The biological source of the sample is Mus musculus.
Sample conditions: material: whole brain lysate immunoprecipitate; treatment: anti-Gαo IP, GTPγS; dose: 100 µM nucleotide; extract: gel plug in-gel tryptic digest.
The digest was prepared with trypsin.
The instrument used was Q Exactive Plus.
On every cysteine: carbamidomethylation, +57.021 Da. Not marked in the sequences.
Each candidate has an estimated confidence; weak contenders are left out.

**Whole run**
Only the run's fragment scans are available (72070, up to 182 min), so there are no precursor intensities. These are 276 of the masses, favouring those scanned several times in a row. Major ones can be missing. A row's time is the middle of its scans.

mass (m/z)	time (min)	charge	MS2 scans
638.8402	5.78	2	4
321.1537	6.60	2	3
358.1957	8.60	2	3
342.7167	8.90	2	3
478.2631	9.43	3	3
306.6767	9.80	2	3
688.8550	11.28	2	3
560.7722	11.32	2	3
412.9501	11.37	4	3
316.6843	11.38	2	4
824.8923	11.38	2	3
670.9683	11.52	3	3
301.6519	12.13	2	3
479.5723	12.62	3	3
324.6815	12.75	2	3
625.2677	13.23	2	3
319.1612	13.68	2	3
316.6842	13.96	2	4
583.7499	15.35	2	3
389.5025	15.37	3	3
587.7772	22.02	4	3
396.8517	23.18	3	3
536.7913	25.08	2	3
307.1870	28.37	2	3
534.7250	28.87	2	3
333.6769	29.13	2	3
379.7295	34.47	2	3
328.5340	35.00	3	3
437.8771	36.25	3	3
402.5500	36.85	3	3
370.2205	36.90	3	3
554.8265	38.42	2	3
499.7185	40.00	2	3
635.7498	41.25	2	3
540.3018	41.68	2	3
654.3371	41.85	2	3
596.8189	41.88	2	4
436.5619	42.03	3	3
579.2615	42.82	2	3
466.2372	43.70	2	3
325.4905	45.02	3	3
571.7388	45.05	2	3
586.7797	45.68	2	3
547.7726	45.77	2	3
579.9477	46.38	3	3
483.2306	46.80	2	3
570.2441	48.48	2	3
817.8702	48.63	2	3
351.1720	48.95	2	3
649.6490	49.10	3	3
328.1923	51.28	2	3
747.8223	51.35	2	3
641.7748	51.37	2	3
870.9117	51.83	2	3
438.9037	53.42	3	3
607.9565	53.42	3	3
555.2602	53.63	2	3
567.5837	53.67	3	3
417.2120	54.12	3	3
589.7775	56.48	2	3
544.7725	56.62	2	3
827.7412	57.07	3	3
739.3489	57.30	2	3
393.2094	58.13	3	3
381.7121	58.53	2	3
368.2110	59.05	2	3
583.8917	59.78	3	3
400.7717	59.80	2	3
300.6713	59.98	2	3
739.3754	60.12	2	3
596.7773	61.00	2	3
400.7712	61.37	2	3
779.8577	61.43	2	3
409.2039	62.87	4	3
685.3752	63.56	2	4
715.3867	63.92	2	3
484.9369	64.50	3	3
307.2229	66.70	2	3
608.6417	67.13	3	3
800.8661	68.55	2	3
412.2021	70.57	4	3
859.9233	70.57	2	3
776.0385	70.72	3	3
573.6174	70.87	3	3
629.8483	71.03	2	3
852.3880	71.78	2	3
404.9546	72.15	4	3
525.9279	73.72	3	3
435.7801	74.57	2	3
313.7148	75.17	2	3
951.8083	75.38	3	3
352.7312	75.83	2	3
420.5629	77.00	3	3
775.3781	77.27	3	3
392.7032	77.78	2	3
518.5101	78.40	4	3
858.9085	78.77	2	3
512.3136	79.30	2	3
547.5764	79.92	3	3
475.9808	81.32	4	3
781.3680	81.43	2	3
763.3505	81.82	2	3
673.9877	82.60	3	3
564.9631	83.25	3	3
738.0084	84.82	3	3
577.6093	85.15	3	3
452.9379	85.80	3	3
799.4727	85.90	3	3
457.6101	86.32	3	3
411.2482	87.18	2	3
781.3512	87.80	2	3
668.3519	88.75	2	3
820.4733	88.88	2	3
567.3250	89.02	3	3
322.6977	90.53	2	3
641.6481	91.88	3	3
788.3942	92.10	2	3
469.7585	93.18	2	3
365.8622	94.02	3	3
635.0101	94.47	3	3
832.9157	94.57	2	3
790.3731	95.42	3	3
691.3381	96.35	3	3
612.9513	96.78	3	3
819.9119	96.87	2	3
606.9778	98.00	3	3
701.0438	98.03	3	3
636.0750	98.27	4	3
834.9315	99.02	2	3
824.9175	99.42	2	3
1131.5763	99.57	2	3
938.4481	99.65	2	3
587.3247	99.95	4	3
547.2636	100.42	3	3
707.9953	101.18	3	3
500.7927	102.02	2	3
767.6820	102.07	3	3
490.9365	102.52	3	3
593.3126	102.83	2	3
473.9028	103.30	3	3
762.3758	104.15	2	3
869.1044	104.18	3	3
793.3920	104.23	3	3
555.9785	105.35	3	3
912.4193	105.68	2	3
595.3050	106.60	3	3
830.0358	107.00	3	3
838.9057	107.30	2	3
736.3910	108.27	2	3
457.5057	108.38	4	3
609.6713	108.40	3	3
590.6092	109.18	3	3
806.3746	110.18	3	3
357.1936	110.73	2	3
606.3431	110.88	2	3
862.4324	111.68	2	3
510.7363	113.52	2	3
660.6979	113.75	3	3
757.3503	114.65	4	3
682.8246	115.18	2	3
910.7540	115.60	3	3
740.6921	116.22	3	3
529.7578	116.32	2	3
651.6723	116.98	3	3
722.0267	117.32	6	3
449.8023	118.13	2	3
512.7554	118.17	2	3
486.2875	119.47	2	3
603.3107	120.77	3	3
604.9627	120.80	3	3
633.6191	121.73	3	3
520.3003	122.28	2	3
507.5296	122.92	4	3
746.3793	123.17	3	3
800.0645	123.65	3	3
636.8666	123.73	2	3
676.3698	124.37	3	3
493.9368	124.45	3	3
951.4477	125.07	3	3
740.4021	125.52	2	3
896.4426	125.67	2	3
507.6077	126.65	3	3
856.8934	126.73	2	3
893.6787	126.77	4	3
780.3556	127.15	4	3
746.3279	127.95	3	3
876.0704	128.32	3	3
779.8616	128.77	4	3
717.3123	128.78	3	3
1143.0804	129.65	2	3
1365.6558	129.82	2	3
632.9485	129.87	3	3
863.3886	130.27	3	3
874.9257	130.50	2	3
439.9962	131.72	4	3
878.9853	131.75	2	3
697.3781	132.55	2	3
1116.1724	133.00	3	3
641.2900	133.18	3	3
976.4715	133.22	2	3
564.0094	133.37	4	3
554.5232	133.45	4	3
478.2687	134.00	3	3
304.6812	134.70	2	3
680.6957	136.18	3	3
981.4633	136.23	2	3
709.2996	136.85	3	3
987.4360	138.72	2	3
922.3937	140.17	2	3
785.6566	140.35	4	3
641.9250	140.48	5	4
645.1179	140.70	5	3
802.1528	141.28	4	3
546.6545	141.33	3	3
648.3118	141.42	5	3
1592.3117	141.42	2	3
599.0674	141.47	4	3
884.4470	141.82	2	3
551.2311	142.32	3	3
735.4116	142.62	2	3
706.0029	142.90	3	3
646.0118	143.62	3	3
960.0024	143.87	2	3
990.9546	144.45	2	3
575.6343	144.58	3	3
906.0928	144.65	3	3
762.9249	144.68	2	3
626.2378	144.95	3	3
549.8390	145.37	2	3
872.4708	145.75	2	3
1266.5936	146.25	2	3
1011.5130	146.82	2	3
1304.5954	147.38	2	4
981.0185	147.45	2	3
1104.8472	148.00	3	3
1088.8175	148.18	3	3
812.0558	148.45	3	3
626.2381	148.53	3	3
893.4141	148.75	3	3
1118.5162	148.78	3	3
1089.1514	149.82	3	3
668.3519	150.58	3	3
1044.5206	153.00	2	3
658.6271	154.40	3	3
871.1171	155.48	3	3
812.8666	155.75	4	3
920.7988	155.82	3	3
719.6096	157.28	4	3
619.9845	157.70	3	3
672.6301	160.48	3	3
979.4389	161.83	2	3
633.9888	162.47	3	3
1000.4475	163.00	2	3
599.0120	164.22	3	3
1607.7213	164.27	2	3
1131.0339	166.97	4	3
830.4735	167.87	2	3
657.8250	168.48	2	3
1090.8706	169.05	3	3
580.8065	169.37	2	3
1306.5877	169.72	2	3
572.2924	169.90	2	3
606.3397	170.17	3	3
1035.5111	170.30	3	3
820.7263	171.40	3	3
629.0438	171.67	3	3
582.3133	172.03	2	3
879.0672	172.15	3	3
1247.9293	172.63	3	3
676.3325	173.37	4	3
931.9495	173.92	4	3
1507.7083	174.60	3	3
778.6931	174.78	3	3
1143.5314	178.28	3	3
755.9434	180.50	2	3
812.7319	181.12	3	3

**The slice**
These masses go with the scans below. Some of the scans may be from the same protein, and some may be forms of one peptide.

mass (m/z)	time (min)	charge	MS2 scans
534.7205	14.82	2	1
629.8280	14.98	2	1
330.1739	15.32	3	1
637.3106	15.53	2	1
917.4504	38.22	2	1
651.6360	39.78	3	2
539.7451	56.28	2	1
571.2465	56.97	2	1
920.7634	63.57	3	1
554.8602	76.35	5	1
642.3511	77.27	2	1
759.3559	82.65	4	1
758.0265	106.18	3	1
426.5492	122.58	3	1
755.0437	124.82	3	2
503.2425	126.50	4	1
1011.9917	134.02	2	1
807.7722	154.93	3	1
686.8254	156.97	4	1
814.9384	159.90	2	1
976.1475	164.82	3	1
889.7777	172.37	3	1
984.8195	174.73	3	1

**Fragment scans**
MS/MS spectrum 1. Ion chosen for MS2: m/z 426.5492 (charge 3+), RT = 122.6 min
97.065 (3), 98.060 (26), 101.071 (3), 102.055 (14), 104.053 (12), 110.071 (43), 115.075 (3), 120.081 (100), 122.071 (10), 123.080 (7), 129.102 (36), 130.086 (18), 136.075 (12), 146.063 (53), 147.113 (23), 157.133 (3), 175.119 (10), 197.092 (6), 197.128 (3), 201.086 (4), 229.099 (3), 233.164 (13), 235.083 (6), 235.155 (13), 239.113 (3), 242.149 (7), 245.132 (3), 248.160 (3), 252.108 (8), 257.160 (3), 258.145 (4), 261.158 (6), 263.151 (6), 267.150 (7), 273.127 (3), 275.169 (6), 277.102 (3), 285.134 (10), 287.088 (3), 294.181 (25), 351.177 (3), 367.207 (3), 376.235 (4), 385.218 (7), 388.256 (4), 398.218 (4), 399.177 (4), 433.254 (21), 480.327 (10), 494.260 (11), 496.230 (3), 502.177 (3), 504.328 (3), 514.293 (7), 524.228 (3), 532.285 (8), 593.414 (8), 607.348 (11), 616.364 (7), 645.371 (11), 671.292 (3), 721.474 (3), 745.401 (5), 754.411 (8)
Likeliest peptide: [Acetyl]-MVNHFIAEFK
Probability: 85%
Fragment ions:
97.065 3 none
98.060 26 none
101.071 3 none
102.055 14 immonium E
104.053 12 immonium M
110.071 43 immonium H
115.075 3 none
120.081 100 immonium F
122.071 10 none
123.080 7 none
129.102 36 y1-H2O
130.086 18 y1-NH3
136.075 12 none
146.063 53 a1
147.113 23 y1
157.133 3 none
175.119 10 none
197.092 6 none
197.128 3 none
201.086 4 int AE
229.099 3 none
233.164 13 int FI-CO
235.083 6 none
235.155 13 none
239.113 3 none
242.149 7 none
245.132 3 a2
248.160 3 none
252.108 8 int NH
257.160 3 none
258.145 4 none
261.158 6 int FI
263.151 6 none
267.150 7 none
273.127 3 b2
275.169 6 none
277.102 3 none
285.134 10 int HF
287.088 3 none
294.181 25 y2
351.177 3 int VNH
367.207 3 none
376.235 4 none
385.218 7 none
388.256 4 none
398.218 4 int HFI
399.177 4 int NHF
433.254 21 none
480.327 10 none
494.260 11 y4
496.230 3 a4
502.177 3 none
504.328 3 none
514.293 7 none
524.228 3 b4
532.285 8 none
593.414 8 none
607.348 11 y5
616.364 7 none
645.371 11 none
671.292 3 b5
721.474 3 none
745.401 5 none
754.411 8 y6

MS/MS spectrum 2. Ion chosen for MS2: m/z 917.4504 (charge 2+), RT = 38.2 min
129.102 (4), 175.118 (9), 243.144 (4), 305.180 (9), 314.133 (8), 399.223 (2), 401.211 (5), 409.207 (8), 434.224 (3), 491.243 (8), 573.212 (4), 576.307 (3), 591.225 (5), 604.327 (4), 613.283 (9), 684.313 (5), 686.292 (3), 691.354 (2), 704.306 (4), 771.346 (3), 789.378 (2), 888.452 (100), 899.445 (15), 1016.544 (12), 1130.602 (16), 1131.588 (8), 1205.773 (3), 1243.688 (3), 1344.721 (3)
Likeliest peptide: ASSEDTLNKPGSASSGVAR
Probability: 90%
Fragment ions:
129.102 4 none
175.118 9 y1
243.144 4 int NK
305.180 9 none
314.133 8 none
399.223 2 none
401.211 5 none
409.207 8 none
434.224 3 none
491.243 8 none
573.212 4 b6-H2O
576.307 3 y6
591.225 5 b6
604.327 4 none
613.283 9 none
684.313 5 none
686.292 3 b7-H2O
691.354 2 none
704.306 4 b7
771.346 3 none
789.378 2 none
888.452 100 y10
899.445 15 none
1016.544 12 y11
1130.602 16 y12
1131.588 8 none
1205.773 3 none
1243.688 3 y13
1344.721 3 y14

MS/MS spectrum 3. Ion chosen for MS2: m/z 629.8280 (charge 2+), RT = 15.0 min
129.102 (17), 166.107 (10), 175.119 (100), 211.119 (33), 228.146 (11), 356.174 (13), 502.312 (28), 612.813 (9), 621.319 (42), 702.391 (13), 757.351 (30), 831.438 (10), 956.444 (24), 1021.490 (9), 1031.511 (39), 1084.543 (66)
Likeliest peptide: ARAEEAEAQKR
Probability: 99%
Fragment ions:
129.102 17 none
166.107 10 none
175.119 100 y1
211.119 33 b2-NH3
228.146 11 b2
356.174 13 none
502.312 28 y4
612.813 9 none
621.319 42 p-NH3²⁺
702.391 13 y6
757.351 30 b7
831.438 10 y7
956.444 24 b9
1021.490 9 none
1031.511 39 y9
1084.543 66 b10

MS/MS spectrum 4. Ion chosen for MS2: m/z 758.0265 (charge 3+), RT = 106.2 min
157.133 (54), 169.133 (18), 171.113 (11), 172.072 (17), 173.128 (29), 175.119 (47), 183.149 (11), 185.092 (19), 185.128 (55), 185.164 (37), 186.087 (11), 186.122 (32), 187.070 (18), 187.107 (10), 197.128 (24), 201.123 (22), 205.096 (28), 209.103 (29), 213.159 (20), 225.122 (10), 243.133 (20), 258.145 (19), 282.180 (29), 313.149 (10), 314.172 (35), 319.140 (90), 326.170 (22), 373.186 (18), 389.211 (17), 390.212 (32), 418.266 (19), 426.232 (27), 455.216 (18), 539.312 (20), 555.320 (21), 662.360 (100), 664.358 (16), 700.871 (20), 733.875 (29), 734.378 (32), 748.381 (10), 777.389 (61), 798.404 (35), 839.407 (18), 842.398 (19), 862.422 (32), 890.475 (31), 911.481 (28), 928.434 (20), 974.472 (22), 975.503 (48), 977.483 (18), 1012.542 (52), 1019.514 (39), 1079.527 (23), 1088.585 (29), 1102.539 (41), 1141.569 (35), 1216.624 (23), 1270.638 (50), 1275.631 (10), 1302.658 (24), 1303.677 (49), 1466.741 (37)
Likeliest peptide: FGNVDADSPVEETIQDHSALK
Probability: 99%
Fragment ions:
157.133 54 none
169.133 18 none
171.113 11 none
172.072 17 none
173.128 29 none
175.119 47 none
183.149 11 none
185.092 19 none
185.128 55 none
185.164 37 none
186.087 11 none
186.122 32 none
187.070 18 none
187.107 10 none
197.128 24 none
201.123 22 y4-NH3²⁺
205.096 28 b2
209.103 29 none
213.159 20 none
225.122 10 none
243.133 20 none
258.145 19 none
282.180 29 none
313.149 10 none
314.172 35 none
319.140 90 b3
326.170 22 int PVE
373.186 18 none
389.211 17 none
390.212 32 none
418.266 19 y4
426.232 27 none
455.216 18 int PVEE
539.312 20 none
555.320 21 y5
662.360 100 none
664.358 16 none
700.871 20 none
733.875 29 y13²⁺
734.378 32 y13²⁺ M+1
748.381 10 none
777.389 61 y14²⁺
798.404 35 y7
839.407 18 none
842.398 19 none
862.422 32 none
890.475 31 none
911.481 28 y8
928.434 20 none
974.472 22 none
975.503 48 none
977.483 18 y18²⁺
1012.542 52 y9
1019.514 39 none
1079.527 23 none
1088.585 29 none
1102.539 41 none
1141.569 35 y10
1216.624 23 none
1270.638 50 y11
1275.631 10 none
1302.658 24 none
1303.677 49 none
1466.741 37 y13

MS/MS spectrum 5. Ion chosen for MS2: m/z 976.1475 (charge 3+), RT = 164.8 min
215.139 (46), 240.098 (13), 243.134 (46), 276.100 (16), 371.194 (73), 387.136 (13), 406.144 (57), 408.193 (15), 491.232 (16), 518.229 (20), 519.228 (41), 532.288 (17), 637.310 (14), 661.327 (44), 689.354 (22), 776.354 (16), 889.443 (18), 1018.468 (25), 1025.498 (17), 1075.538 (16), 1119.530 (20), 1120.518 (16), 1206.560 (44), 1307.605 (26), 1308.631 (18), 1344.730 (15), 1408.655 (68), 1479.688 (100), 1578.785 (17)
Likeliest peptide: LEQM[Oxidation]FLVALADTVATTSTELDENRDK
Probability: 99%
Fragment ions:
215.139 46 a2
240.098 13 none
243.134 46 b2
276.100 16 int QM[Oxidation]
371.194 73 b3
387.136 13 none
406.144 57 none
408.193 15 int M[Oxidation]FL
491.232 16 none
518.229 20 b4
519.228 41 none
532.288 17 y4
637.310 14 none
661.327 44 y5
689.354 22 none
776.354 16 y6
889.443 18 y7
1018.468 25 y8
1025.498 17 y19²⁺
1075.538 16 none
1119.530 20 y9
1120.518 16 none
1206.560 44 y10
1307.605 26 y11
1308.631 18 none
1344.730 15 none
1408.655 68 y12
1479.688 100 y13
1578.785 17 y14

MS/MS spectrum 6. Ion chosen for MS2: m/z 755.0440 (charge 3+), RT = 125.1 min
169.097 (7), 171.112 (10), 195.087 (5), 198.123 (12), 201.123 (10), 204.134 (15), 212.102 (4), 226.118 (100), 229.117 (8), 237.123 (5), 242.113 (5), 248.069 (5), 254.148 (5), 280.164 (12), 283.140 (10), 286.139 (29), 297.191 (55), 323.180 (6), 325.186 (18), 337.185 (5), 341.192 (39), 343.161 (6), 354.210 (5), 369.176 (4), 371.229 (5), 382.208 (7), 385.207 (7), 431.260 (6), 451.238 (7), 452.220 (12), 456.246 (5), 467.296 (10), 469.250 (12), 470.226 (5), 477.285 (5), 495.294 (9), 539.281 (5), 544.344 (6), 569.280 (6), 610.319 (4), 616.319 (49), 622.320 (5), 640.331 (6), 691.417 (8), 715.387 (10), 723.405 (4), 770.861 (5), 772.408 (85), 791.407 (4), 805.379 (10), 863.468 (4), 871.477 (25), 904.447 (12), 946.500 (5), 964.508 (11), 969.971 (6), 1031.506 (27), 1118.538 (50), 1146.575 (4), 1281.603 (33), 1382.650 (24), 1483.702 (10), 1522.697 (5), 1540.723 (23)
Likeliest peptide: GPAVGIDLGTTYSCVGVFQHGK
Probability: 99%
Fragment ions:
169.097 7 int PA
171.112 10 int AV
195.087 5 int HG
198.123 12 a3
201.123 10 int ID-CO
204.134 15 y2
212.102 4 none
226.118 100 b3
229.117 8 int ID
237.123 5 none
242.113 5 none
248.069 5 int SC
254.148 5 none
280.164 12 none
283.140 10 none
286.139 29 int GID
297.191 55 a4
323.180 6 y3-H2O
325.186 18 b4
337.185 5 none
341.192 39 y3
343.161 6 none
354.210 5 a5
369.176 4 none
371.229 5 none
382.208 7 b5
385.207 7 int VGID
431.260 6 none
451.238 7 y4-H2O
452.220 12 y4-NH3
456.246 5 none
467.296 10 a6
469.250 12 y4
470.226 5 none
477.285 5 b6-H2O
495.294 9 b6
539.281 5 none
544.344 6 none
569.280 6 none
610.319 4 b7
616.319 49 y5
622.320 5 none
640.331 6 none
691.417 8 none
715.387 10 y6
723.405 4 b8
770.861 5 y14²⁺
772.408 85 y7
791.407 4 none
805.379 10 none
863.468 4 b10-H2O
871.477 25 y8
904.447 12 none
946.500 5 none
964.508 11 b11-H2O
969.971 6 y18²⁺
1031.506 27 y9
1118.538 50 y10
1146.575 4 none
1281.603 33 y11
1382.650 24 y12
1483.702 10 y13
1522.697 5 y14-H2O
1540.723 23 y14

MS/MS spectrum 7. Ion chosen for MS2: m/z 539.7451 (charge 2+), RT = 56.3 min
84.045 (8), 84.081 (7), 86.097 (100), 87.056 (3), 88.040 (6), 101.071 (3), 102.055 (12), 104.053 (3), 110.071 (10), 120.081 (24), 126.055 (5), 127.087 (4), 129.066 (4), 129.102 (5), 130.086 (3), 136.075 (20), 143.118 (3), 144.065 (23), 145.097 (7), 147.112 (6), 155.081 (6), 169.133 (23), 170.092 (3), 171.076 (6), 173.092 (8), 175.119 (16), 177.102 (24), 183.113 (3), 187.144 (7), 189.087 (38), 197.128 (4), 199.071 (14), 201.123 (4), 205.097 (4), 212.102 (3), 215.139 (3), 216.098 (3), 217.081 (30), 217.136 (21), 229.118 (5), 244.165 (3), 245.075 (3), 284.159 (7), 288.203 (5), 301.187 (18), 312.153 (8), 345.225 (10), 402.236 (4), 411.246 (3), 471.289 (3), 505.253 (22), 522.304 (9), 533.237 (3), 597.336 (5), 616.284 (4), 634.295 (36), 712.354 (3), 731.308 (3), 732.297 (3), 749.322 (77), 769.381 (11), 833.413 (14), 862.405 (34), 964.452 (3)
Likeliest peptide: DTLDECGLR
Probability: 99%
Fragment ions:
84.045 8 immonium E-H2O
84.081 7 none
86.097 100 immonium L/I
87.056 3 none
88.040 6 a1
101.071 3 none
102.055 12 immonium E
104.053 3 none
110.071 10 none
120.081 24 none
126.055 5 none
127.087 4 none
129.066 4 none
129.102 5 none
130.086 3 none
136.075 20 none
143.118 3 none
144.065 23 none
145.097 7 none
147.112 6 none
155.081 6 none
169.133 23 none
170.092 3 none
171.076 6 none
173.092 8 none
175.119 16 y1
177.102 24 none
183.113 3 none
187.144 7 int TL-CO
189.087 38 a2
197.128 4 int TL-H2O
199.071 14 b2-H2O
201.123 4 int LD-CO
205.097 4 none
212.102 3 none
215.139 3 int TL
216.098 3 none
217.081 30 b2
217.136 21 none
229.118 5 int LD
244.165 3 none
245.075 3 int DE
284.159 7 none
288.203 5 y2
301.187 18 none
312.153 8 b3-H2O
345.225 10 y3
402.236 4 none
411.246 3 none
471.289 3 none
505.253 22 y4
522.304 9 none
533.237 3 none
597.336 5 none
616.284 4 y5-H2O
634.295 36 y5
712.354 3 none
731.308 3 y6-H2O
732.297 3 y6-NH3
749.322 77 y6
769.381 11 none
833.413 14 none
862.405 34 y7
964.452 3 none

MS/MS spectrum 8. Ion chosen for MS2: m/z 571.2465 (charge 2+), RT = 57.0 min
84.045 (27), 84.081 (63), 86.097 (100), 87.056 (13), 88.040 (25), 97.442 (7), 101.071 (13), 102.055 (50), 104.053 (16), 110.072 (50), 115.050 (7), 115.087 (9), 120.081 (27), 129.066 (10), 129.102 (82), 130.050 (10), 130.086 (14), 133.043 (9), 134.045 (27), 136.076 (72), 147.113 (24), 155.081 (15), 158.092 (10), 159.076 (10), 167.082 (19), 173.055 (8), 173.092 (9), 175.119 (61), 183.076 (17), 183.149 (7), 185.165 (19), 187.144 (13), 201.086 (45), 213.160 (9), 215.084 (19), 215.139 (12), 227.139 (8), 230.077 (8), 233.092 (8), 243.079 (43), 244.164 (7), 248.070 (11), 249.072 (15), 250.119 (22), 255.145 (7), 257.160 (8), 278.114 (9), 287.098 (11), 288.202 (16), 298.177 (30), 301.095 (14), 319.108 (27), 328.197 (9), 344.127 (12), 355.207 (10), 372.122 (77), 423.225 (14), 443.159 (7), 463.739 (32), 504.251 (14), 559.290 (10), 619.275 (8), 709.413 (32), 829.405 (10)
Likeliest peptide: KLADMYGGGDD
Probability: 90%
Fragment ions:
84.045 27 none
84.081 63 immonium K-NH3
86.097 100 immonium L/I
87.056 13 none
88.040 25 immonium D
97.442 7 none
101.071 13 none
102.055 50 none
104.053 16 immonium M
110.072 50 none
115.050 7 none
115.087 9 none
120.081 27 none
129.066 10 none
129.102 82 none
130.050 10 none
130.086 14 none
133.043 9 none
134.045 27 y1
136.076 72 immonium Y
147.113 24 none
155.081 15 none
158.092 10 none
159.076 10 none
167.082 19 none
173.055 8 none
173.092 9 none
175.119 61 none
183.076 17 none
183.149 7 none
185.165 19 none
187.144 13 none
201.086 45 none
213.160 9 none
215.084 19 none
215.139 12 none
227.139 8 none
230.077 8 none
233.092 8 none
243.079 43 none
244.164 7 none
248.070 11 none
249.072 15 y2
250.119 22 none
255.145 7 none
257.160 8 none
278.114 9 none
287.098 11 none
288.202 16 none
298.177 30 none
301.095 14 none
319.108 27 none
328.197 9 none
344.127 12 none
355.207 10 none
372.122 77 none
423.225 14 none
443.159 7 none
463.739 32 none
504.251 14 none
559.290 10 b5
619.275 8 none
709.413 32 none
829.405 10 none

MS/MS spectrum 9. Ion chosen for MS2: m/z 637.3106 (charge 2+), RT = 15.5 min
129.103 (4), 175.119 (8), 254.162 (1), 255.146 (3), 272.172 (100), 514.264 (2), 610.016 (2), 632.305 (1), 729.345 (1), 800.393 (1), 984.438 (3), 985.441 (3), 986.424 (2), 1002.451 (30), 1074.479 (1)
Likeliest peptide: KAGQEQSASDPR
Probability: 99%
Fragment ions:
129.103 4 none
175.119 8 y1
254.162 1 y2-H2O
255.146 3 y2-NH3
272.172 100 y2
514.264 2 b5
610.016 2 none
632.305 1 y6
729.345 1 b7
800.393 1 b8
984.438 3 b10-H2O
985.441 3 none
986.424 2 none
1002.451 30 b10
1074.479 1 y10

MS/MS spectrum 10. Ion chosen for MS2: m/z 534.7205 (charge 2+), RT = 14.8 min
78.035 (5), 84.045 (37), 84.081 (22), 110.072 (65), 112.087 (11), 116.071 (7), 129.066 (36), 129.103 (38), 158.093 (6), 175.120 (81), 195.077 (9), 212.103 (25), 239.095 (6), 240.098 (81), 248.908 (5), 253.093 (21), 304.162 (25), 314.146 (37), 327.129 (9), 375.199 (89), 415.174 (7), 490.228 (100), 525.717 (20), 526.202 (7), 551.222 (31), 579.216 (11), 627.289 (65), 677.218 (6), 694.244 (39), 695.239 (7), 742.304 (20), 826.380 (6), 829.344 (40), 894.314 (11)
Likeliest peptide: [Gln->pyro-Glu]-QQSDHDAER
Probability: 99%
Fragment ions:
78.035 5 none
84.045 37 a1
84.081 22 none
110.072 65 immonium H
112.087 11 immonium R-NH3
116.071 7 none
129.066 36 none
129.103 38 none
158.093 6 y1-NH3
175.120 81 y1
195.077 9 none
212.103 25 a2
239.095 6 none
240.098 81 b2
248.908 5 none
253.093 21 int DH
304.162 25 y2
314.146 37 y5²⁺
327.129 9 b3
375.199 89 y3
415.174 7 y7²⁺
490.228 100 y4
525.717 20 p-H2O²⁺
526.202 7 p-NH3²⁺
551.222 31 a5
579.216 11 b5
627.289 65 y5
677.218 6 b6-NH3
694.244 39 b6
695.239 7 none
742.304 20 y6
826.380 6 none
829.344 40 y7
894.314 11 b8

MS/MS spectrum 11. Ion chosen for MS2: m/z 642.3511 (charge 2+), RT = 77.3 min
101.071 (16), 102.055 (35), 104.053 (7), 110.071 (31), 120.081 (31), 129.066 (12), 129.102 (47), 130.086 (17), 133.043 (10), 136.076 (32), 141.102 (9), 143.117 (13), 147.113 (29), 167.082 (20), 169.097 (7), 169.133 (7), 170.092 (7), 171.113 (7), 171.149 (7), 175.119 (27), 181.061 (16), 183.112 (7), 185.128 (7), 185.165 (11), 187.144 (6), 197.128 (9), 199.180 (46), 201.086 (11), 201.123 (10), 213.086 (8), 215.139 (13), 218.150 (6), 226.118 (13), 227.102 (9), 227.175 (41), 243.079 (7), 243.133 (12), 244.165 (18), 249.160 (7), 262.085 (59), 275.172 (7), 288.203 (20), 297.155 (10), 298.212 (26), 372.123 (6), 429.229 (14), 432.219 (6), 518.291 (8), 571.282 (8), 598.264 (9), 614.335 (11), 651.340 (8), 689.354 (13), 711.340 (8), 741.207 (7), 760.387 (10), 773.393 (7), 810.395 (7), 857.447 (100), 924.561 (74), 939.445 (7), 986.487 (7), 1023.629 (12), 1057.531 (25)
Likeliest peptide: LLAEPAGSLAGER
Probability: 99%
Fragment ions:
101.071 16 none
102.055 35 immonium E
104.053 7 none
110.071 31 none
120.081 31 none
129.066 12 none
129.102 47 none
130.086 17 none
133.043 10 none
136.076 32 none
141.102 9 none
143.117 13 none
147.113 29 none
167.082 20 none
169.097 7 none
169.133 7 none
170.092 7 none
171.113 7 none
171.149 7 none
175.119 27 y1
181.061 16 none
183.112 7 none
185.128 7 none
185.165 11 none
187.144 6 none
197.128 9 none
199.180 46 a2
201.086 11 none
201.123 10 none
213.086 8 none
215.139 13 none
218.150 6 none
226.118 13 int PAG
227.102 9 none
227.175 41 b2
243.079 7 none
243.133 12 none
244.165 18 none
249.160 7 none
262.085 59 none
275.172 7 none
288.203 20 none
297.155 10 none
298.212 26 b3
372.123 6 none
429.229 14 y9²⁺
432.219 6 y4
518.291 8 none
571.282 8 none
598.264 9 none
614.335 11 none
651.340 8 none
689.354 13 y7
711.340 8 none
741.207 7 none
760.387 10 y8
773.393 7 none
810.395 7 none
857.447 100 y9
924.561 74 none
939.445 7 none
986.487 7 y10
1023.629 12 none
1057.531 25 y11

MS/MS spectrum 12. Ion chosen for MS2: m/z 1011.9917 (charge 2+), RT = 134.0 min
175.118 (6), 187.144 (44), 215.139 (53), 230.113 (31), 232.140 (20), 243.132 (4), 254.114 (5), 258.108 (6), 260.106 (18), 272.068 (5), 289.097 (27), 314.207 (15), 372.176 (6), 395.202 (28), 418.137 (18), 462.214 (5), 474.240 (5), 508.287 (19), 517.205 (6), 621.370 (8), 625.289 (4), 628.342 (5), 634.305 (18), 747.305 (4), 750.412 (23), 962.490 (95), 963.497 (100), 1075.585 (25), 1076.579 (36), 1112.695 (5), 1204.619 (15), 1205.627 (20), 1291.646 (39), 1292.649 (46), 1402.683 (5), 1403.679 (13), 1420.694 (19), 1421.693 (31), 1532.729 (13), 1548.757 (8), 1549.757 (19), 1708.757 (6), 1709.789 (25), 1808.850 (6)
Likeliest peptide: TIVCQ[Deamidated]ESELPDELLYGR
Probability: 50%
Could also be: TIVCQESELPDELLYGR as its M+1 isotope - 50%
Fragment ions for the leading candidate:
175.118 6 y1
187.144 44 a2
215.139 53 b2
230.113 31 none
232.140 20 y2
243.132 4 int EL
254.114 5 none
258.108 6 none
260.106 18 int VC
272.068 5 none
289.097 27 none
314.207 15 b3
372.176 6 none
395.202 28 y3
418.137 18 none
462.214 5 none
474.240 5 b4
508.287 19 y4
517.205 6 none
621.370 8 y5
625.289 4 none
628.342 5 none
634.305 18 none
747.305 4 none
750.412 23 y6
962.490 95 y8
963.497 100 y8 M+1
1075.585 25 y9
1076.579 36 none
1112.695 5 none
1204.619 15 y10
1205.627 20 y10 M+1
1291.646 39 y11
1292.649 46 y11 M+1
1402.683 5 y12-H2O
1403.679 13 y12-NH3
1420.694 19 y12
1421.693 31 y12 M+1
1532.729 13 none
1548.757 8 none
1549.757 19 none
1708.757 6 none
1709.789 25 none
1808.850 6 y15

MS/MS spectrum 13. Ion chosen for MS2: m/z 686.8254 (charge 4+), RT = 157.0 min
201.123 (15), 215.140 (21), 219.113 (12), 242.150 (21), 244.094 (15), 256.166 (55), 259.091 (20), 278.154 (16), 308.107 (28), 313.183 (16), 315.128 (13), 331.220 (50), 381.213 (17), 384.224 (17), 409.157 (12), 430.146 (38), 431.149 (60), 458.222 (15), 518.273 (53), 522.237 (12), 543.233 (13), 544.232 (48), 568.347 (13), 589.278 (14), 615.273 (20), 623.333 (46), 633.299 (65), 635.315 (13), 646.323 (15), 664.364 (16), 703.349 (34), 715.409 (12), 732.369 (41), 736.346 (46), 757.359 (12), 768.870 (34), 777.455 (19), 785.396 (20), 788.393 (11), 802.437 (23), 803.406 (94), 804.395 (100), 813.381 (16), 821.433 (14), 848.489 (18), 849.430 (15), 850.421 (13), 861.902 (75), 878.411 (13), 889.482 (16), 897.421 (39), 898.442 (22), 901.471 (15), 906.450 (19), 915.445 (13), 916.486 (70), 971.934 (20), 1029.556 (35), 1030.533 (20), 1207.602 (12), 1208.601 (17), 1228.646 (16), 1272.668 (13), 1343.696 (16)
Likeliest peptide: FCTLLGGTTADAMCPILEFEADRR
Probability: 99%
Fragment ions:
201.123 15 none
215.140 21 none
219.113 12 none
242.150 21 none
244.094 15 none
256.166 55 none
259.091 20 none
278.154 16 none
308.107 28 b2
313.183 16 none
315.128 13 none
331.220 50 y2
381.213 17 none
384.224 17 none
409.157 12 b3
430.146 38 none
431.149 60 none
458.222 15 none
518.273 53 y8²⁺
522.237 12 b4
543.233 13 none
544.232 48 none
568.347 13 none
589.278 14 none
615.273 20 none
623.333 46 y10²⁺
633.299 65 none
635.315 13 b5
646.323 15 y5
664.364 16 none
703.349 34 y11²⁺
715.409 12 none
732.369 41 none
736.346 46 none
757.359 12 none
768.870 34 y12²⁺
777.455 19 none
785.396 20 none
788.393 11 none
802.437 23 none
803.406 94 none
804.395 100 y13²⁺
813.381 16 none
821.433 14 none
848.489 18 none
849.430 15 none
850.421 13 b8
861.902 75 y14²⁺
878.411 13 none
889.482 16 none
897.421 39 y15²⁺
898.442 22 none
901.471 15 none
906.450 19 none
915.445 13 none
916.486 70 none
971.934 20 none
1029.556 35 none
1030.533 20 none
1207.602 12 none
1208.601 17 none
1228.646 16 y10-NH3
1272.668 13 none
1343.696 16 none

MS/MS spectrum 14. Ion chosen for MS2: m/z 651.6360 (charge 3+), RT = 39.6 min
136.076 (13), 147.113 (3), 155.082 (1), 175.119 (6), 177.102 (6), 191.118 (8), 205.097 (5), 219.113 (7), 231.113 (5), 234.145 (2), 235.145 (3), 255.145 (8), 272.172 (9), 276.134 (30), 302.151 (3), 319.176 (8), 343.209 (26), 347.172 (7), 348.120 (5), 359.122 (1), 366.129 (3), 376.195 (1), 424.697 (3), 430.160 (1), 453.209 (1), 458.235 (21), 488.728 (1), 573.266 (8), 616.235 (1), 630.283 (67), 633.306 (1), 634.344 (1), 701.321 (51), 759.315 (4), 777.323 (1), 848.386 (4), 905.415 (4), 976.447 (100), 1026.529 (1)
Likeliest peptide: no peptide assigned

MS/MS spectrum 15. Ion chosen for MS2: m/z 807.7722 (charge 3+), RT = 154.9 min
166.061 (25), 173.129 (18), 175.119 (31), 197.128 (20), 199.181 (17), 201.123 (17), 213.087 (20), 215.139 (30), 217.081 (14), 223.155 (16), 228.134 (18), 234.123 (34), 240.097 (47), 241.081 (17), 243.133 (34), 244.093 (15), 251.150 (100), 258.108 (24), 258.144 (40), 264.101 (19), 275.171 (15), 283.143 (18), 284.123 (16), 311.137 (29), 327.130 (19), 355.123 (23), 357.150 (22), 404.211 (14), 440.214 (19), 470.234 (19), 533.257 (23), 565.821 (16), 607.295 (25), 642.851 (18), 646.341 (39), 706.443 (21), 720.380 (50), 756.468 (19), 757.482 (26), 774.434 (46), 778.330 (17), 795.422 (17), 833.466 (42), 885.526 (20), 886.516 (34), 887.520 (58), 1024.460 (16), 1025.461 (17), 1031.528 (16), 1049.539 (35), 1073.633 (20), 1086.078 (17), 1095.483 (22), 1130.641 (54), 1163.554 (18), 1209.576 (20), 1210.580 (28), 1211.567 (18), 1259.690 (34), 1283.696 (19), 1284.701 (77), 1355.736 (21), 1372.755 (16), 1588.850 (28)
Likeliest peptide: LHNNQLISELEGSVIKLEEQK
Probability: 99%
Fragment ions:
166.061 25 none
173.129 18 int IS-CO
175.119 31 none
197.128 20 none
199.181 17 none
201.123 17 int IS
213.087 20 none
215.139 30 int EL-CO
217.081 14 int SE
223.155 16 a2
228.134 18 none
234.123 34 none
240.097 47 int EQ-H2O
241.081 17 none
243.133 34 int EL
244.093 15 none
251.150 100 b2
258.108 24 int EQ
258.144 40 y2-NH3
264.101 19 none
275.171 15 y2
283.143 18 none
284.123 16 none
311.137 29 none
327.130 19 none
355.123 23 none
357.150 22 int NNQ
404.211 14 y3
440.214 19 none
470.234 19 int NNQL
533.257 23 y4
565.821 16 y10²⁺
607.295 25 b5
642.851 18 none
646.341 39 y5
706.443 21 none
720.380 50 b6
756.468 19 none
757.482 26 none
774.434 46 y6
778.330 17 none
795.422 17 none
833.466 42 b7
885.526 20 none
886.516 34 none
887.520 58 y7
1024.460 16 none
1025.461 17 none
1031.528 16 b9-H2O
1049.539 35 b9
1073.633 20 y9
1086.078 17 y19²⁺
1095.483 22 none
1130.641 54 y10
1163.554 18 none
1209.576 20 none
1210.580 28 none
1211.567 18 none
1259.690 34 y11
1283.696 19 none
1284.701 77 none
1355.736 21 y12-NH3
1372.755 16 y12
1588.850 28 y14

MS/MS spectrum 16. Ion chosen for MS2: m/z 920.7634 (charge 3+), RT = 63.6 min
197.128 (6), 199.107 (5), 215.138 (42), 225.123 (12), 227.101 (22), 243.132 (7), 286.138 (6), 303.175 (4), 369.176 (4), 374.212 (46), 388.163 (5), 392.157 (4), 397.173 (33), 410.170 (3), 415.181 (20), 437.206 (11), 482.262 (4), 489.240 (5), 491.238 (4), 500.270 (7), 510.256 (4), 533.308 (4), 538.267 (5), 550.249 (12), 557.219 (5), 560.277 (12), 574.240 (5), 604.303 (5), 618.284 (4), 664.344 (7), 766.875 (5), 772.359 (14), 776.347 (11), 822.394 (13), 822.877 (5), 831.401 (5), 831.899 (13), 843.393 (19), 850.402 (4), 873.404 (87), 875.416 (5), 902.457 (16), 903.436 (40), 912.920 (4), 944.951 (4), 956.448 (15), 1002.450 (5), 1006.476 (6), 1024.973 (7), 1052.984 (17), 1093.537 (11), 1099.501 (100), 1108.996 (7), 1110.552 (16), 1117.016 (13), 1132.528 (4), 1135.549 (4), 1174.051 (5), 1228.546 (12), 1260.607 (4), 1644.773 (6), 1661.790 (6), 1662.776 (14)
Likeliest peptide: ELGDIQGHSRPVNEEPEPSEADAAGR
Probability: 99%
Fragment ions:
197.128 6 int PV
199.107 5 int EP-CO
215.138 42 a2
225.123 12 b2-H2O
227.101 22 int EP
243.132 7 b2
286.138 6 int LGD
303.175 4 y3
369.176 4 none
374.212 46 y4
388.163 5 none
392.157 4 none
397.173 33 b4-H2O
410.170 3 none
415.181 20 b4
437.206 11 y9²⁺
482.262 4 none
489.240 5 y5
491.238 4 none
500.270 7 none
510.256 4 b5-H2O
533.308 4 none
538.267 5 b10-H2O²⁺
550.249 12 y11²⁺
557.219 5 none
560.277 12 y6
574.240 5 none
604.303 5 none
618.284 4 none
664.344 7 none
766.875 5 b14²⁺
772.359 14 none
776.347 11 y8
822.394 13 b15-H2O²⁺
822.877 5 b15-NH3²⁺
831.401 5 b15²⁺
831.899 13 none
843.393 19 none
850.402 4 b8
873.404 87 y9
875.416 5 none
902.457 16 none
903.436 40 y17-H2O²⁺
912.920 4 none
944.951 4 none
956.448 15 none
1002.450 5 y10
1006.476 6 none
1024.973 7 none
1052.984 17 y20²⁺
1093.537 11 b10
1099.501 100 y11
1108.996 7 none
1110.552 16 none
1117.016 13 y21²⁺
1132.528 4 none
1135.549 4 none
1174.051 5 none
1228.546 12 y12
1260.607 4 none
1644.773 6 b15-NH3
1661.790 6 b15
1662.776 14 none

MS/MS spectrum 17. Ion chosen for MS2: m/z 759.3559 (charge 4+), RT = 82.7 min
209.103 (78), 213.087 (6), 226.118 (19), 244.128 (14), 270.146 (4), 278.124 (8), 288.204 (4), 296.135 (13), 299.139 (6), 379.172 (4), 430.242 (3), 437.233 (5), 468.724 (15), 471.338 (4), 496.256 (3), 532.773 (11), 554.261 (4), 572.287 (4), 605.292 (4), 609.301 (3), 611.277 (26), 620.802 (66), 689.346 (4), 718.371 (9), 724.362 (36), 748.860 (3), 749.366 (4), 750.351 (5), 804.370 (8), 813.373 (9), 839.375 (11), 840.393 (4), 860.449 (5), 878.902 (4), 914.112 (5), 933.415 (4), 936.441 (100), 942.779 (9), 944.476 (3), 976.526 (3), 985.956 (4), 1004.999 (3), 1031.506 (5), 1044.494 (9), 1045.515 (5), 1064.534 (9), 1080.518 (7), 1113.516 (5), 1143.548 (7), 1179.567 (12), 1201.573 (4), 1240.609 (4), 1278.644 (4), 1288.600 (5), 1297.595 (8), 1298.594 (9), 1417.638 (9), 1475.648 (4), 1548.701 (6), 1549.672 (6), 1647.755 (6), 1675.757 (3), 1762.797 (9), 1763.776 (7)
Likeliest peptide: AHSTVETERLDQEEMVDKPDIGSYER
Probability: 99%
Fragment ions:
209.103 78 b2
213.087 6 int PD
226.118 19 none
244.128 14 int DK
270.146 4 none
278.124 8 b3-H2O
288.204 4 none
296.135 13 b3
299.139 6 none
379.172 4 b4-H2O
430.242 3 none
437.233 5 none
468.724 15 y8²⁺
471.338 4 none
496.256 3 b5
532.773 11 y9²⁺
554.261 4 y4
572.287 4 none
605.292 4 none
609.301 3 none
611.277 26 y5
620.802 66 none
689.346 4 none
718.371 9 none
724.362 36 y6
748.860 3 b13²⁺
749.366 4 b13²⁺ M+1
750.351 5 none
804.370 8 b14-H2O²⁺
813.373 9 b14²⁺
839.375 11 y7
840.393 4 none
860.449 5 none
878.902 4 b15²⁺
914.112 5 none
933.415 4 none
936.441 100 y8
942.779 9 y24³⁺
944.476 3 none
976.526 3 none
985.956 4 b17²⁺
1004.999 3 none
1031.506 5 none
1044.494 9 none
1045.515 5 none
1064.534 9 y9
1080.518 7 none
1113.516 5 none
1143.548 7 none
1179.567 12 y10
1201.573 4 none
1240.609 4 none
1278.644 4 y11
1288.600 5 none
1297.595 8 none
1298.594 9 none
1417.638 9 none
1475.648 4 none
1548.701 6 none
1549.672 6 none
1647.755 6 none
1675.757 3 none
1762.797 9 none
1763.776 7 none

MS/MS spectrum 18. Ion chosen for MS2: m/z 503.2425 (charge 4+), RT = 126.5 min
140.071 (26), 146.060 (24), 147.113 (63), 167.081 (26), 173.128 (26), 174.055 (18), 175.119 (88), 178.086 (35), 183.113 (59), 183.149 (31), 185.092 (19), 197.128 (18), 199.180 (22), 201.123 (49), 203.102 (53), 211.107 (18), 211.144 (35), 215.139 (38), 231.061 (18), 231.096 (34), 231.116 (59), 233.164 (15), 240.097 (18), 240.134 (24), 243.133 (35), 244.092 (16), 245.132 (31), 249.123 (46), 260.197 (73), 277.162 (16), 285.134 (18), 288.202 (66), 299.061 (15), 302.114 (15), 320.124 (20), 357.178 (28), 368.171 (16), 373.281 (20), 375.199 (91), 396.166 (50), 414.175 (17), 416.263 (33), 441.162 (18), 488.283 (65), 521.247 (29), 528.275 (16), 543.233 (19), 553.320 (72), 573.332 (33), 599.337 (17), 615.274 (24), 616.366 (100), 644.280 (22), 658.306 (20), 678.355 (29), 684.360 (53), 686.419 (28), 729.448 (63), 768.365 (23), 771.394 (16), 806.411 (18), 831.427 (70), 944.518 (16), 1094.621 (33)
Likeliest peptide: EFHFTSSTEIFMHQLR
Probability: 99%
Fragment ions:
140.071 26 none
146.060 24 none
147.113 63 none
167.081 26 none
173.128 26 none
174.055 18 none
175.119 88 y1
178.086 35 none
183.113 59 none
183.149 31 none
185.092 19 none
197.128 18 none
199.180 22 none
201.123 49 none
203.102 53 none
211.107 18 none
211.144 35 none
215.139 38 none
231.061 18 none
231.096 34 none
231.116 59 none
233.164 15 none
240.097 18 none
240.134 24 none
243.133 35 none
244.092 16 none
245.132 31 none
249.123 46 a2
260.197 73 none
277.162 16 y4²⁺
285.134 18 none
288.202 66 y2
299.061 15 none
302.114 15 none
320.124 20 none
357.178 28 none
368.171 16 none
373.281 20 none
375.199 91 none
396.166 50 b3-H2O
414.175 17 b3
416.263 33 y3
441.162 18 none
488.283 65 none
521.247 29 none
528.275 16 y8-H2O²⁺
543.233 19 b4-H2O
553.320 72 y4
573.332 33 none
599.337 17 none
615.274 24 none
616.366 100 none
644.280 22 b5-H2O
658.306 20 none
678.355 29 none
684.360 53 y5
686.419 28 none
729.448 63 none
768.365 23 none
771.394 16 none
806.411 18 none
831.427 70 y6
944.518 16 y7
1094.621 33 none

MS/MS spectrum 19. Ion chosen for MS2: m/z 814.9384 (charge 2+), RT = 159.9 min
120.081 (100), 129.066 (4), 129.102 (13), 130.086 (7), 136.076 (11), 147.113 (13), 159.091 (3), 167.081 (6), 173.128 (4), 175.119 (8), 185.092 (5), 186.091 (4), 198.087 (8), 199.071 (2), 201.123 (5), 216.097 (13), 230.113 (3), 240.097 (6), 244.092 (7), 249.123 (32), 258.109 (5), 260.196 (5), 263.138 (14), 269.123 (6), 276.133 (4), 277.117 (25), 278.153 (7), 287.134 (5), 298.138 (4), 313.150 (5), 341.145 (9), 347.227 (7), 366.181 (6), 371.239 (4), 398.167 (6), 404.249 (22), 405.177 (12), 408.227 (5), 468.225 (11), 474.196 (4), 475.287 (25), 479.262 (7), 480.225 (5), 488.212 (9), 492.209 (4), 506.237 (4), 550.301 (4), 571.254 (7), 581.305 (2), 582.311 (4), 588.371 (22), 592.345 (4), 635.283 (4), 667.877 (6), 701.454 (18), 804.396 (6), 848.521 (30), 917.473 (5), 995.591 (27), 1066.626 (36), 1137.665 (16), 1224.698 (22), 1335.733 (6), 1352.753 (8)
Likeliest peptide: FEQSAAFFLLAGSLK
Probability: 99%
Fragment ions:
120.081 100 immonium F
129.066 4 int AG
129.102 13 y1-H2O
130.086 7 y1-NH3
136.076 11 none
147.113 13 y1
159.091 3 none
167.081 6 none
173.128 4 int SL-CO
175.119 8 none
185.092 5 none
186.091 4 none
198.087 8 int QS-H2O
199.071 2 none
201.123 5 int SL
216.097 13 int QS
230.113 3 int SAA
240.097 6 int EQ-H2O
244.092 7 none
249.123 32 a2
258.109 5 int EQ
260.196 5 y2
263.138 14 none
269.123 6 int QSA-H2O
276.133 4 none
277.117 25 b2
278.153 7 none
287.134 5 int QSA
298.138 4 none
313.150 5 none
341.145 9 none
347.227 7 y3
366.181 6 int AFF
371.239 4 none
398.167 6 none
404.249 22 y4
405.177 12 b3
408.227 5 int FFL
468.225 11 none
474.196 4 b4-H2O
475.287 25 y5
479.262 7 int AFFL
480.225 5 none
488.212 9 none
492.209 4 b4
506.237 4 none
550.301 4 none
571.254 7 none
581.305 2 none
582.311 4 none
588.371 22 y6
592.345 4 none
635.283 4 none
667.877 6 y13-H2O²⁺
701.454 18 y7
804.396 6 none
848.521 30 y8
917.473 5 none
995.591 27 y9
1066.626 36 y10
1137.665 16 y11
1224.698 22 y12
1335.733 6 y13-NH3
1352.753 8 y13

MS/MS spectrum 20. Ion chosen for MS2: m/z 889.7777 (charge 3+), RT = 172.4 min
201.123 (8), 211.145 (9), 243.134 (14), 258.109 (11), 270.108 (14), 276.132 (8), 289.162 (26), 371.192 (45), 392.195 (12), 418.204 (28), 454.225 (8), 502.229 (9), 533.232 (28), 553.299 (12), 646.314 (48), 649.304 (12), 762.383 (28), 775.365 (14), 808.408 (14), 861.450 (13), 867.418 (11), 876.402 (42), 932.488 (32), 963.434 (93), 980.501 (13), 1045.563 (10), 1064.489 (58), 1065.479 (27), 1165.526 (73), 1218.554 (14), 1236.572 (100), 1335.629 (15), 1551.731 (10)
Likeliest peptide: LEQMFLVALADTVATTSTELDENR
Probability: 99%
Fragment ions:
201.123 8 int TV
211.145 9 none
243.134 14 b2
258.109 11 y4-H2O²⁺
270.108 14 none
276.132 8 none
289.162 26 y2
371.192 45 b3
392.195 12 none
418.204 28 y3
454.225 8 none
502.229 9 b4
533.232 28 y4
553.299 12 none
646.314 48 y5
649.304 12 b5
762.383 28 b6
775.365 14 y6
808.408 14 none
861.450 13 b7
867.418 11 none
876.402 42 y7
932.488 32 b8
963.434 93 y8
980.501 13 none
1045.563 10 b9
1064.489 58 y9
1065.479 27 none
1165.526 73 y10
1218.554 14 y11-H2O
1236.572 100 y11
1335.629 15 y12
1551.731 10 y14

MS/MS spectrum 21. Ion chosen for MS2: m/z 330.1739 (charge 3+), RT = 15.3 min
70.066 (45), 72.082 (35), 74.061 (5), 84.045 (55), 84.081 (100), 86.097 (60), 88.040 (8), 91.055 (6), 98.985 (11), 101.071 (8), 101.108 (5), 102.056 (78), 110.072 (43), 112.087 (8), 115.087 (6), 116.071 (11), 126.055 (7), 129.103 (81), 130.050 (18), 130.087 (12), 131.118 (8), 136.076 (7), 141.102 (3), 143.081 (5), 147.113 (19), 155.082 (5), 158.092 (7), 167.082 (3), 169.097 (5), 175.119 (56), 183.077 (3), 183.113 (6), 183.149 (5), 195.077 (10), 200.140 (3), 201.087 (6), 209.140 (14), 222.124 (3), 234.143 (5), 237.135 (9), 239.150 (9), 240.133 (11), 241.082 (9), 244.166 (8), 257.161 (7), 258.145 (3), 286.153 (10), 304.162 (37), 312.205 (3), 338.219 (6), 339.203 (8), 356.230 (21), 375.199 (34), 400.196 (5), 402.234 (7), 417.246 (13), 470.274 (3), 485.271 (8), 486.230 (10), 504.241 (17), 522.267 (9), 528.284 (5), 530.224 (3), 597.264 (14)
Likeliest peptide: KQVEEAER
Probability: 99%
Fragment ions:
70.066 45 none
72.082 35 immonium V
74.061 5 none
84.045 55 immonium E-H2O
84.081 100 immonium K-NH3
86.097 60 none
88.040 8 none
91.055 6 none
98.985 11 none
101.071 8 immonium Q
101.108 5 a1
102.056 78 immonium E
110.072 43 none
112.087 8 immonium R-NH3
115.087 6 none
116.071 11 none
126.055 7 none
129.103 81 none
130.050 18 none
130.087 12 none
131.118 8 none
136.076 7 none
141.102 3 none
143.081 5 none
147.113 19 none
155.082 5 none
158.092 7 y1-NH3
167.082 3 none
169.097 5 none
175.119 56 y1
183.077 3 none
183.113 6 none
183.149 5 none
195.077 10 none
200.140 3 none
201.087 6 none
209.140 14 none
222.124 3 none
234.143 5 none
237.135 9 none
239.150 9 b2-H2O
240.133 11 b2-NH3
241.082 9 none
244.166 8 none
257.161 7 b2
258.145 3 none
286.153 10 y2-H2O
304.162 37 y2
312.205 3 none
338.219 6 b3-H2O
339.203 8 b3-NH3
356.230 21 b3
375.199 34 y3
400.196 5 none
402.234 7 none
417.246 13 none
470.274 3 none
485.271 8 b4
486.230 10 y4-H2O
504.241 17 y4
522.267 9 none
528.284 5 none
530.224 3 none
597.264 14 none

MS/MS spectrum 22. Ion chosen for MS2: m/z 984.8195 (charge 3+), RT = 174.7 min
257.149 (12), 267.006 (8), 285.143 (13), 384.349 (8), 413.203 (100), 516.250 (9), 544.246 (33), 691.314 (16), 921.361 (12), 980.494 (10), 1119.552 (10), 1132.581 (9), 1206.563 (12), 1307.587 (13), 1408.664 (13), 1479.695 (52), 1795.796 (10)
Likeliest peptide: [Acetyl]-LEQMFLVALADTVATTSTELDENRDK
Probability: 40%
Fragment ions:
257.149 12 a2
267.006 8 none
285.143 13 b2
384.349 8 none
413.203 100 b3
516.250 9 a4
544.246 33 b4
691.314 16 b5
921.361 12 none
980.494 10 none
1119.552 10 none
1132.581 9 none
1206.563 12 y10
1307.587 13 none
1408.664 13 y12
1479.695 52 y13
1795.796 10 none

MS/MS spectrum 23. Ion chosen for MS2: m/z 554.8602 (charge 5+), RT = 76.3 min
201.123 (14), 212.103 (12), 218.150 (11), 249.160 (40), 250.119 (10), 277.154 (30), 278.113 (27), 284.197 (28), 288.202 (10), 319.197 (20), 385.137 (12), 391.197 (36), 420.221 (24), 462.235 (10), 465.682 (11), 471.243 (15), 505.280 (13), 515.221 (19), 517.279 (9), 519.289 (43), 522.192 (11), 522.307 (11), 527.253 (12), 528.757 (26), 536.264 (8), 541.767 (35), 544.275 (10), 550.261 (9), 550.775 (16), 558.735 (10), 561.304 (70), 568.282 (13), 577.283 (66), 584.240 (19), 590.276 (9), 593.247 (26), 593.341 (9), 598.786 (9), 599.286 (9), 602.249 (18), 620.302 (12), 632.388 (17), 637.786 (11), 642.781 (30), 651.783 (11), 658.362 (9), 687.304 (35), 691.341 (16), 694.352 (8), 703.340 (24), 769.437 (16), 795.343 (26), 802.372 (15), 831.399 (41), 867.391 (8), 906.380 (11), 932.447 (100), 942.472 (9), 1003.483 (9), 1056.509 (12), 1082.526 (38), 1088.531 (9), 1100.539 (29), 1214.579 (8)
Likeliest peptide: TMHGHDHNVSSVAIMPN[Deamidated]GDHIVSASR
Probability: 40%
Fragment ions:
201.123 14 none
212.103 12 none
218.150 11 none
249.160 40 none
250.119 10 none
277.154 30 none
278.113 27 none
284.197 28 int VAI
288.202 10 none
319.197 20 none
385.137 12 int PN[Deamidated]GD
391.197 36 none
420.221 24 y4
462.235 10 y9-H2O²⁺
465.682 11 b8²⁺
471.243 15 y9²⁺
505.280 13 none
515.221 19 b9²⁺
517.279 9 none
519.289 43 y5
522.192 11 int PN[Deamidated]GDH
522.307 11 none
527.253 12 none
528.757 26 y10²⁺
536.264 8 none
541.767 35 none
544.275 10 none
550.261 9 none
550.775 16 none
558.735 10 b10²⁺
561.304 70 none
568.282 13 y11-H2O²⁺
577.283 66 y11²⁺
584.240 19 none
590.276 9 none
593.247 26 b11-H2O²⁺
593.341 9 none
598.786 9 none
599.286 9 none
602.249 18 b11²⁺
620.302 12 none
632.388 17 none
637.786 11 none
642.781 30 b12-H2O²⁺
651.783 11 b12²⁺
658.362 9 none
687.304 35 b13²⁺
691.341 16 none
694.352 8 none
703.340 24 none
769.437 16 y7
795.343 26 none
802.372 15 none
831.399 41 none
867.391 8 none
906.380 11 none
932.447 100 none
942.472 9 none
1003.483 9 none
1056.509 12 y10
1082.526 38 none
1088.531 9 none
1100.539 29 none
1214.579 8 none

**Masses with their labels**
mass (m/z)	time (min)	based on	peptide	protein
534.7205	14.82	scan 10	[Gln->pyro-Glu]-QQSDHDAER	Plec
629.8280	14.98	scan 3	ARAEEAEAQKR	Plec
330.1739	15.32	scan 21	KQVEEAER	Plec
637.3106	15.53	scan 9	KAGQEQSASDPR	Dmxl2
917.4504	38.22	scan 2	ASSEDTLNKPGSASSGVAR	Specc1
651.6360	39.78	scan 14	no label	-
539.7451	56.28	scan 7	DTLDECGLR	Dmxl2
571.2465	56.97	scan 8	KLADMYGGGDD	Cdh2
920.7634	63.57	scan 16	ELGDIQGHSRPVNEEPEPSEADAAGR	a variant or close relative of Specc1
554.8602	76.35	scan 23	TMHGHDHNVSSVAIMPN[Deamidated]GDHIVSASR (only a guess)	Pafah1b1, if the peptide is right
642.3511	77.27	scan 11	LLAEPAGSLAGER	Itpk1
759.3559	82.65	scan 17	AHSTVETERLDQEEMVDKPDIGSYER	Dmxl2
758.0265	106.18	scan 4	FGNVDADSPVEETIQDHSALK	Dmxl2
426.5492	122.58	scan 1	[Acetyl]-MVNHFIAEFK	Hspa8
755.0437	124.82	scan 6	GPAVGIDLGTTYSCVGVFQHGK	Hspa8
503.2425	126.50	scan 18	EFHFTSSTEIFMHQLR	Dmxl2
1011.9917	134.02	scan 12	TIVCQ[Deamidated]ESELPDELLYGR (uncertain)	Lancl2
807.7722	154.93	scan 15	LHNNQLISELEGSVIKLEEQK	Specc1
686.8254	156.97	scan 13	FCTLLGGTTADAMCPILEFEADRR	Atp6v0d1
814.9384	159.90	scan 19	FEQSAAFFLLAGSLK	Dmxl2
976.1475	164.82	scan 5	LEQM[Oxidation]FLVALADTVATTSTELDENRDK	Dmxl2
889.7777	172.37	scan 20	LEQMFLVALADTVATTSTELDENR	Dmxl2
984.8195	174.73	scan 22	[Acetyl]-LEQMFLVALADTVATTSTELDENRDK (only a guess)	Dmxl2, if the peptide is right

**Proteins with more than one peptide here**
- Scans 1 and 6: 2 peptides of Heat shock cognate 71 kDa protein (Hspa8, P63017). These scans cover residues 4-25 and 237-246 of its 646 residues.
- Scans 2, 15 and 16: 3 peptides of Cytospin-B (Specc1, Q5SXY1) or of its close relatives.
- Scans 3, 10 and 21: 3 peptides of Plectin (Plec, Q9QXS1). These scans cover residues 1625-1635, 2254-2261 and 2584-2592 of its 4691 residues.
- Scans 4, 5, 7, 9, 17, 18, 19 and 20: 8 peptides of DmX-like protein 2 (Dmxl2, Q8BPN8). These scans cover residues 397-412, 1281-1301, 1528-1553, 1559-1567, 1720-1734, 2002-2013 and 2096-2121 of its 3032 residues. Scan 22 may belong here too.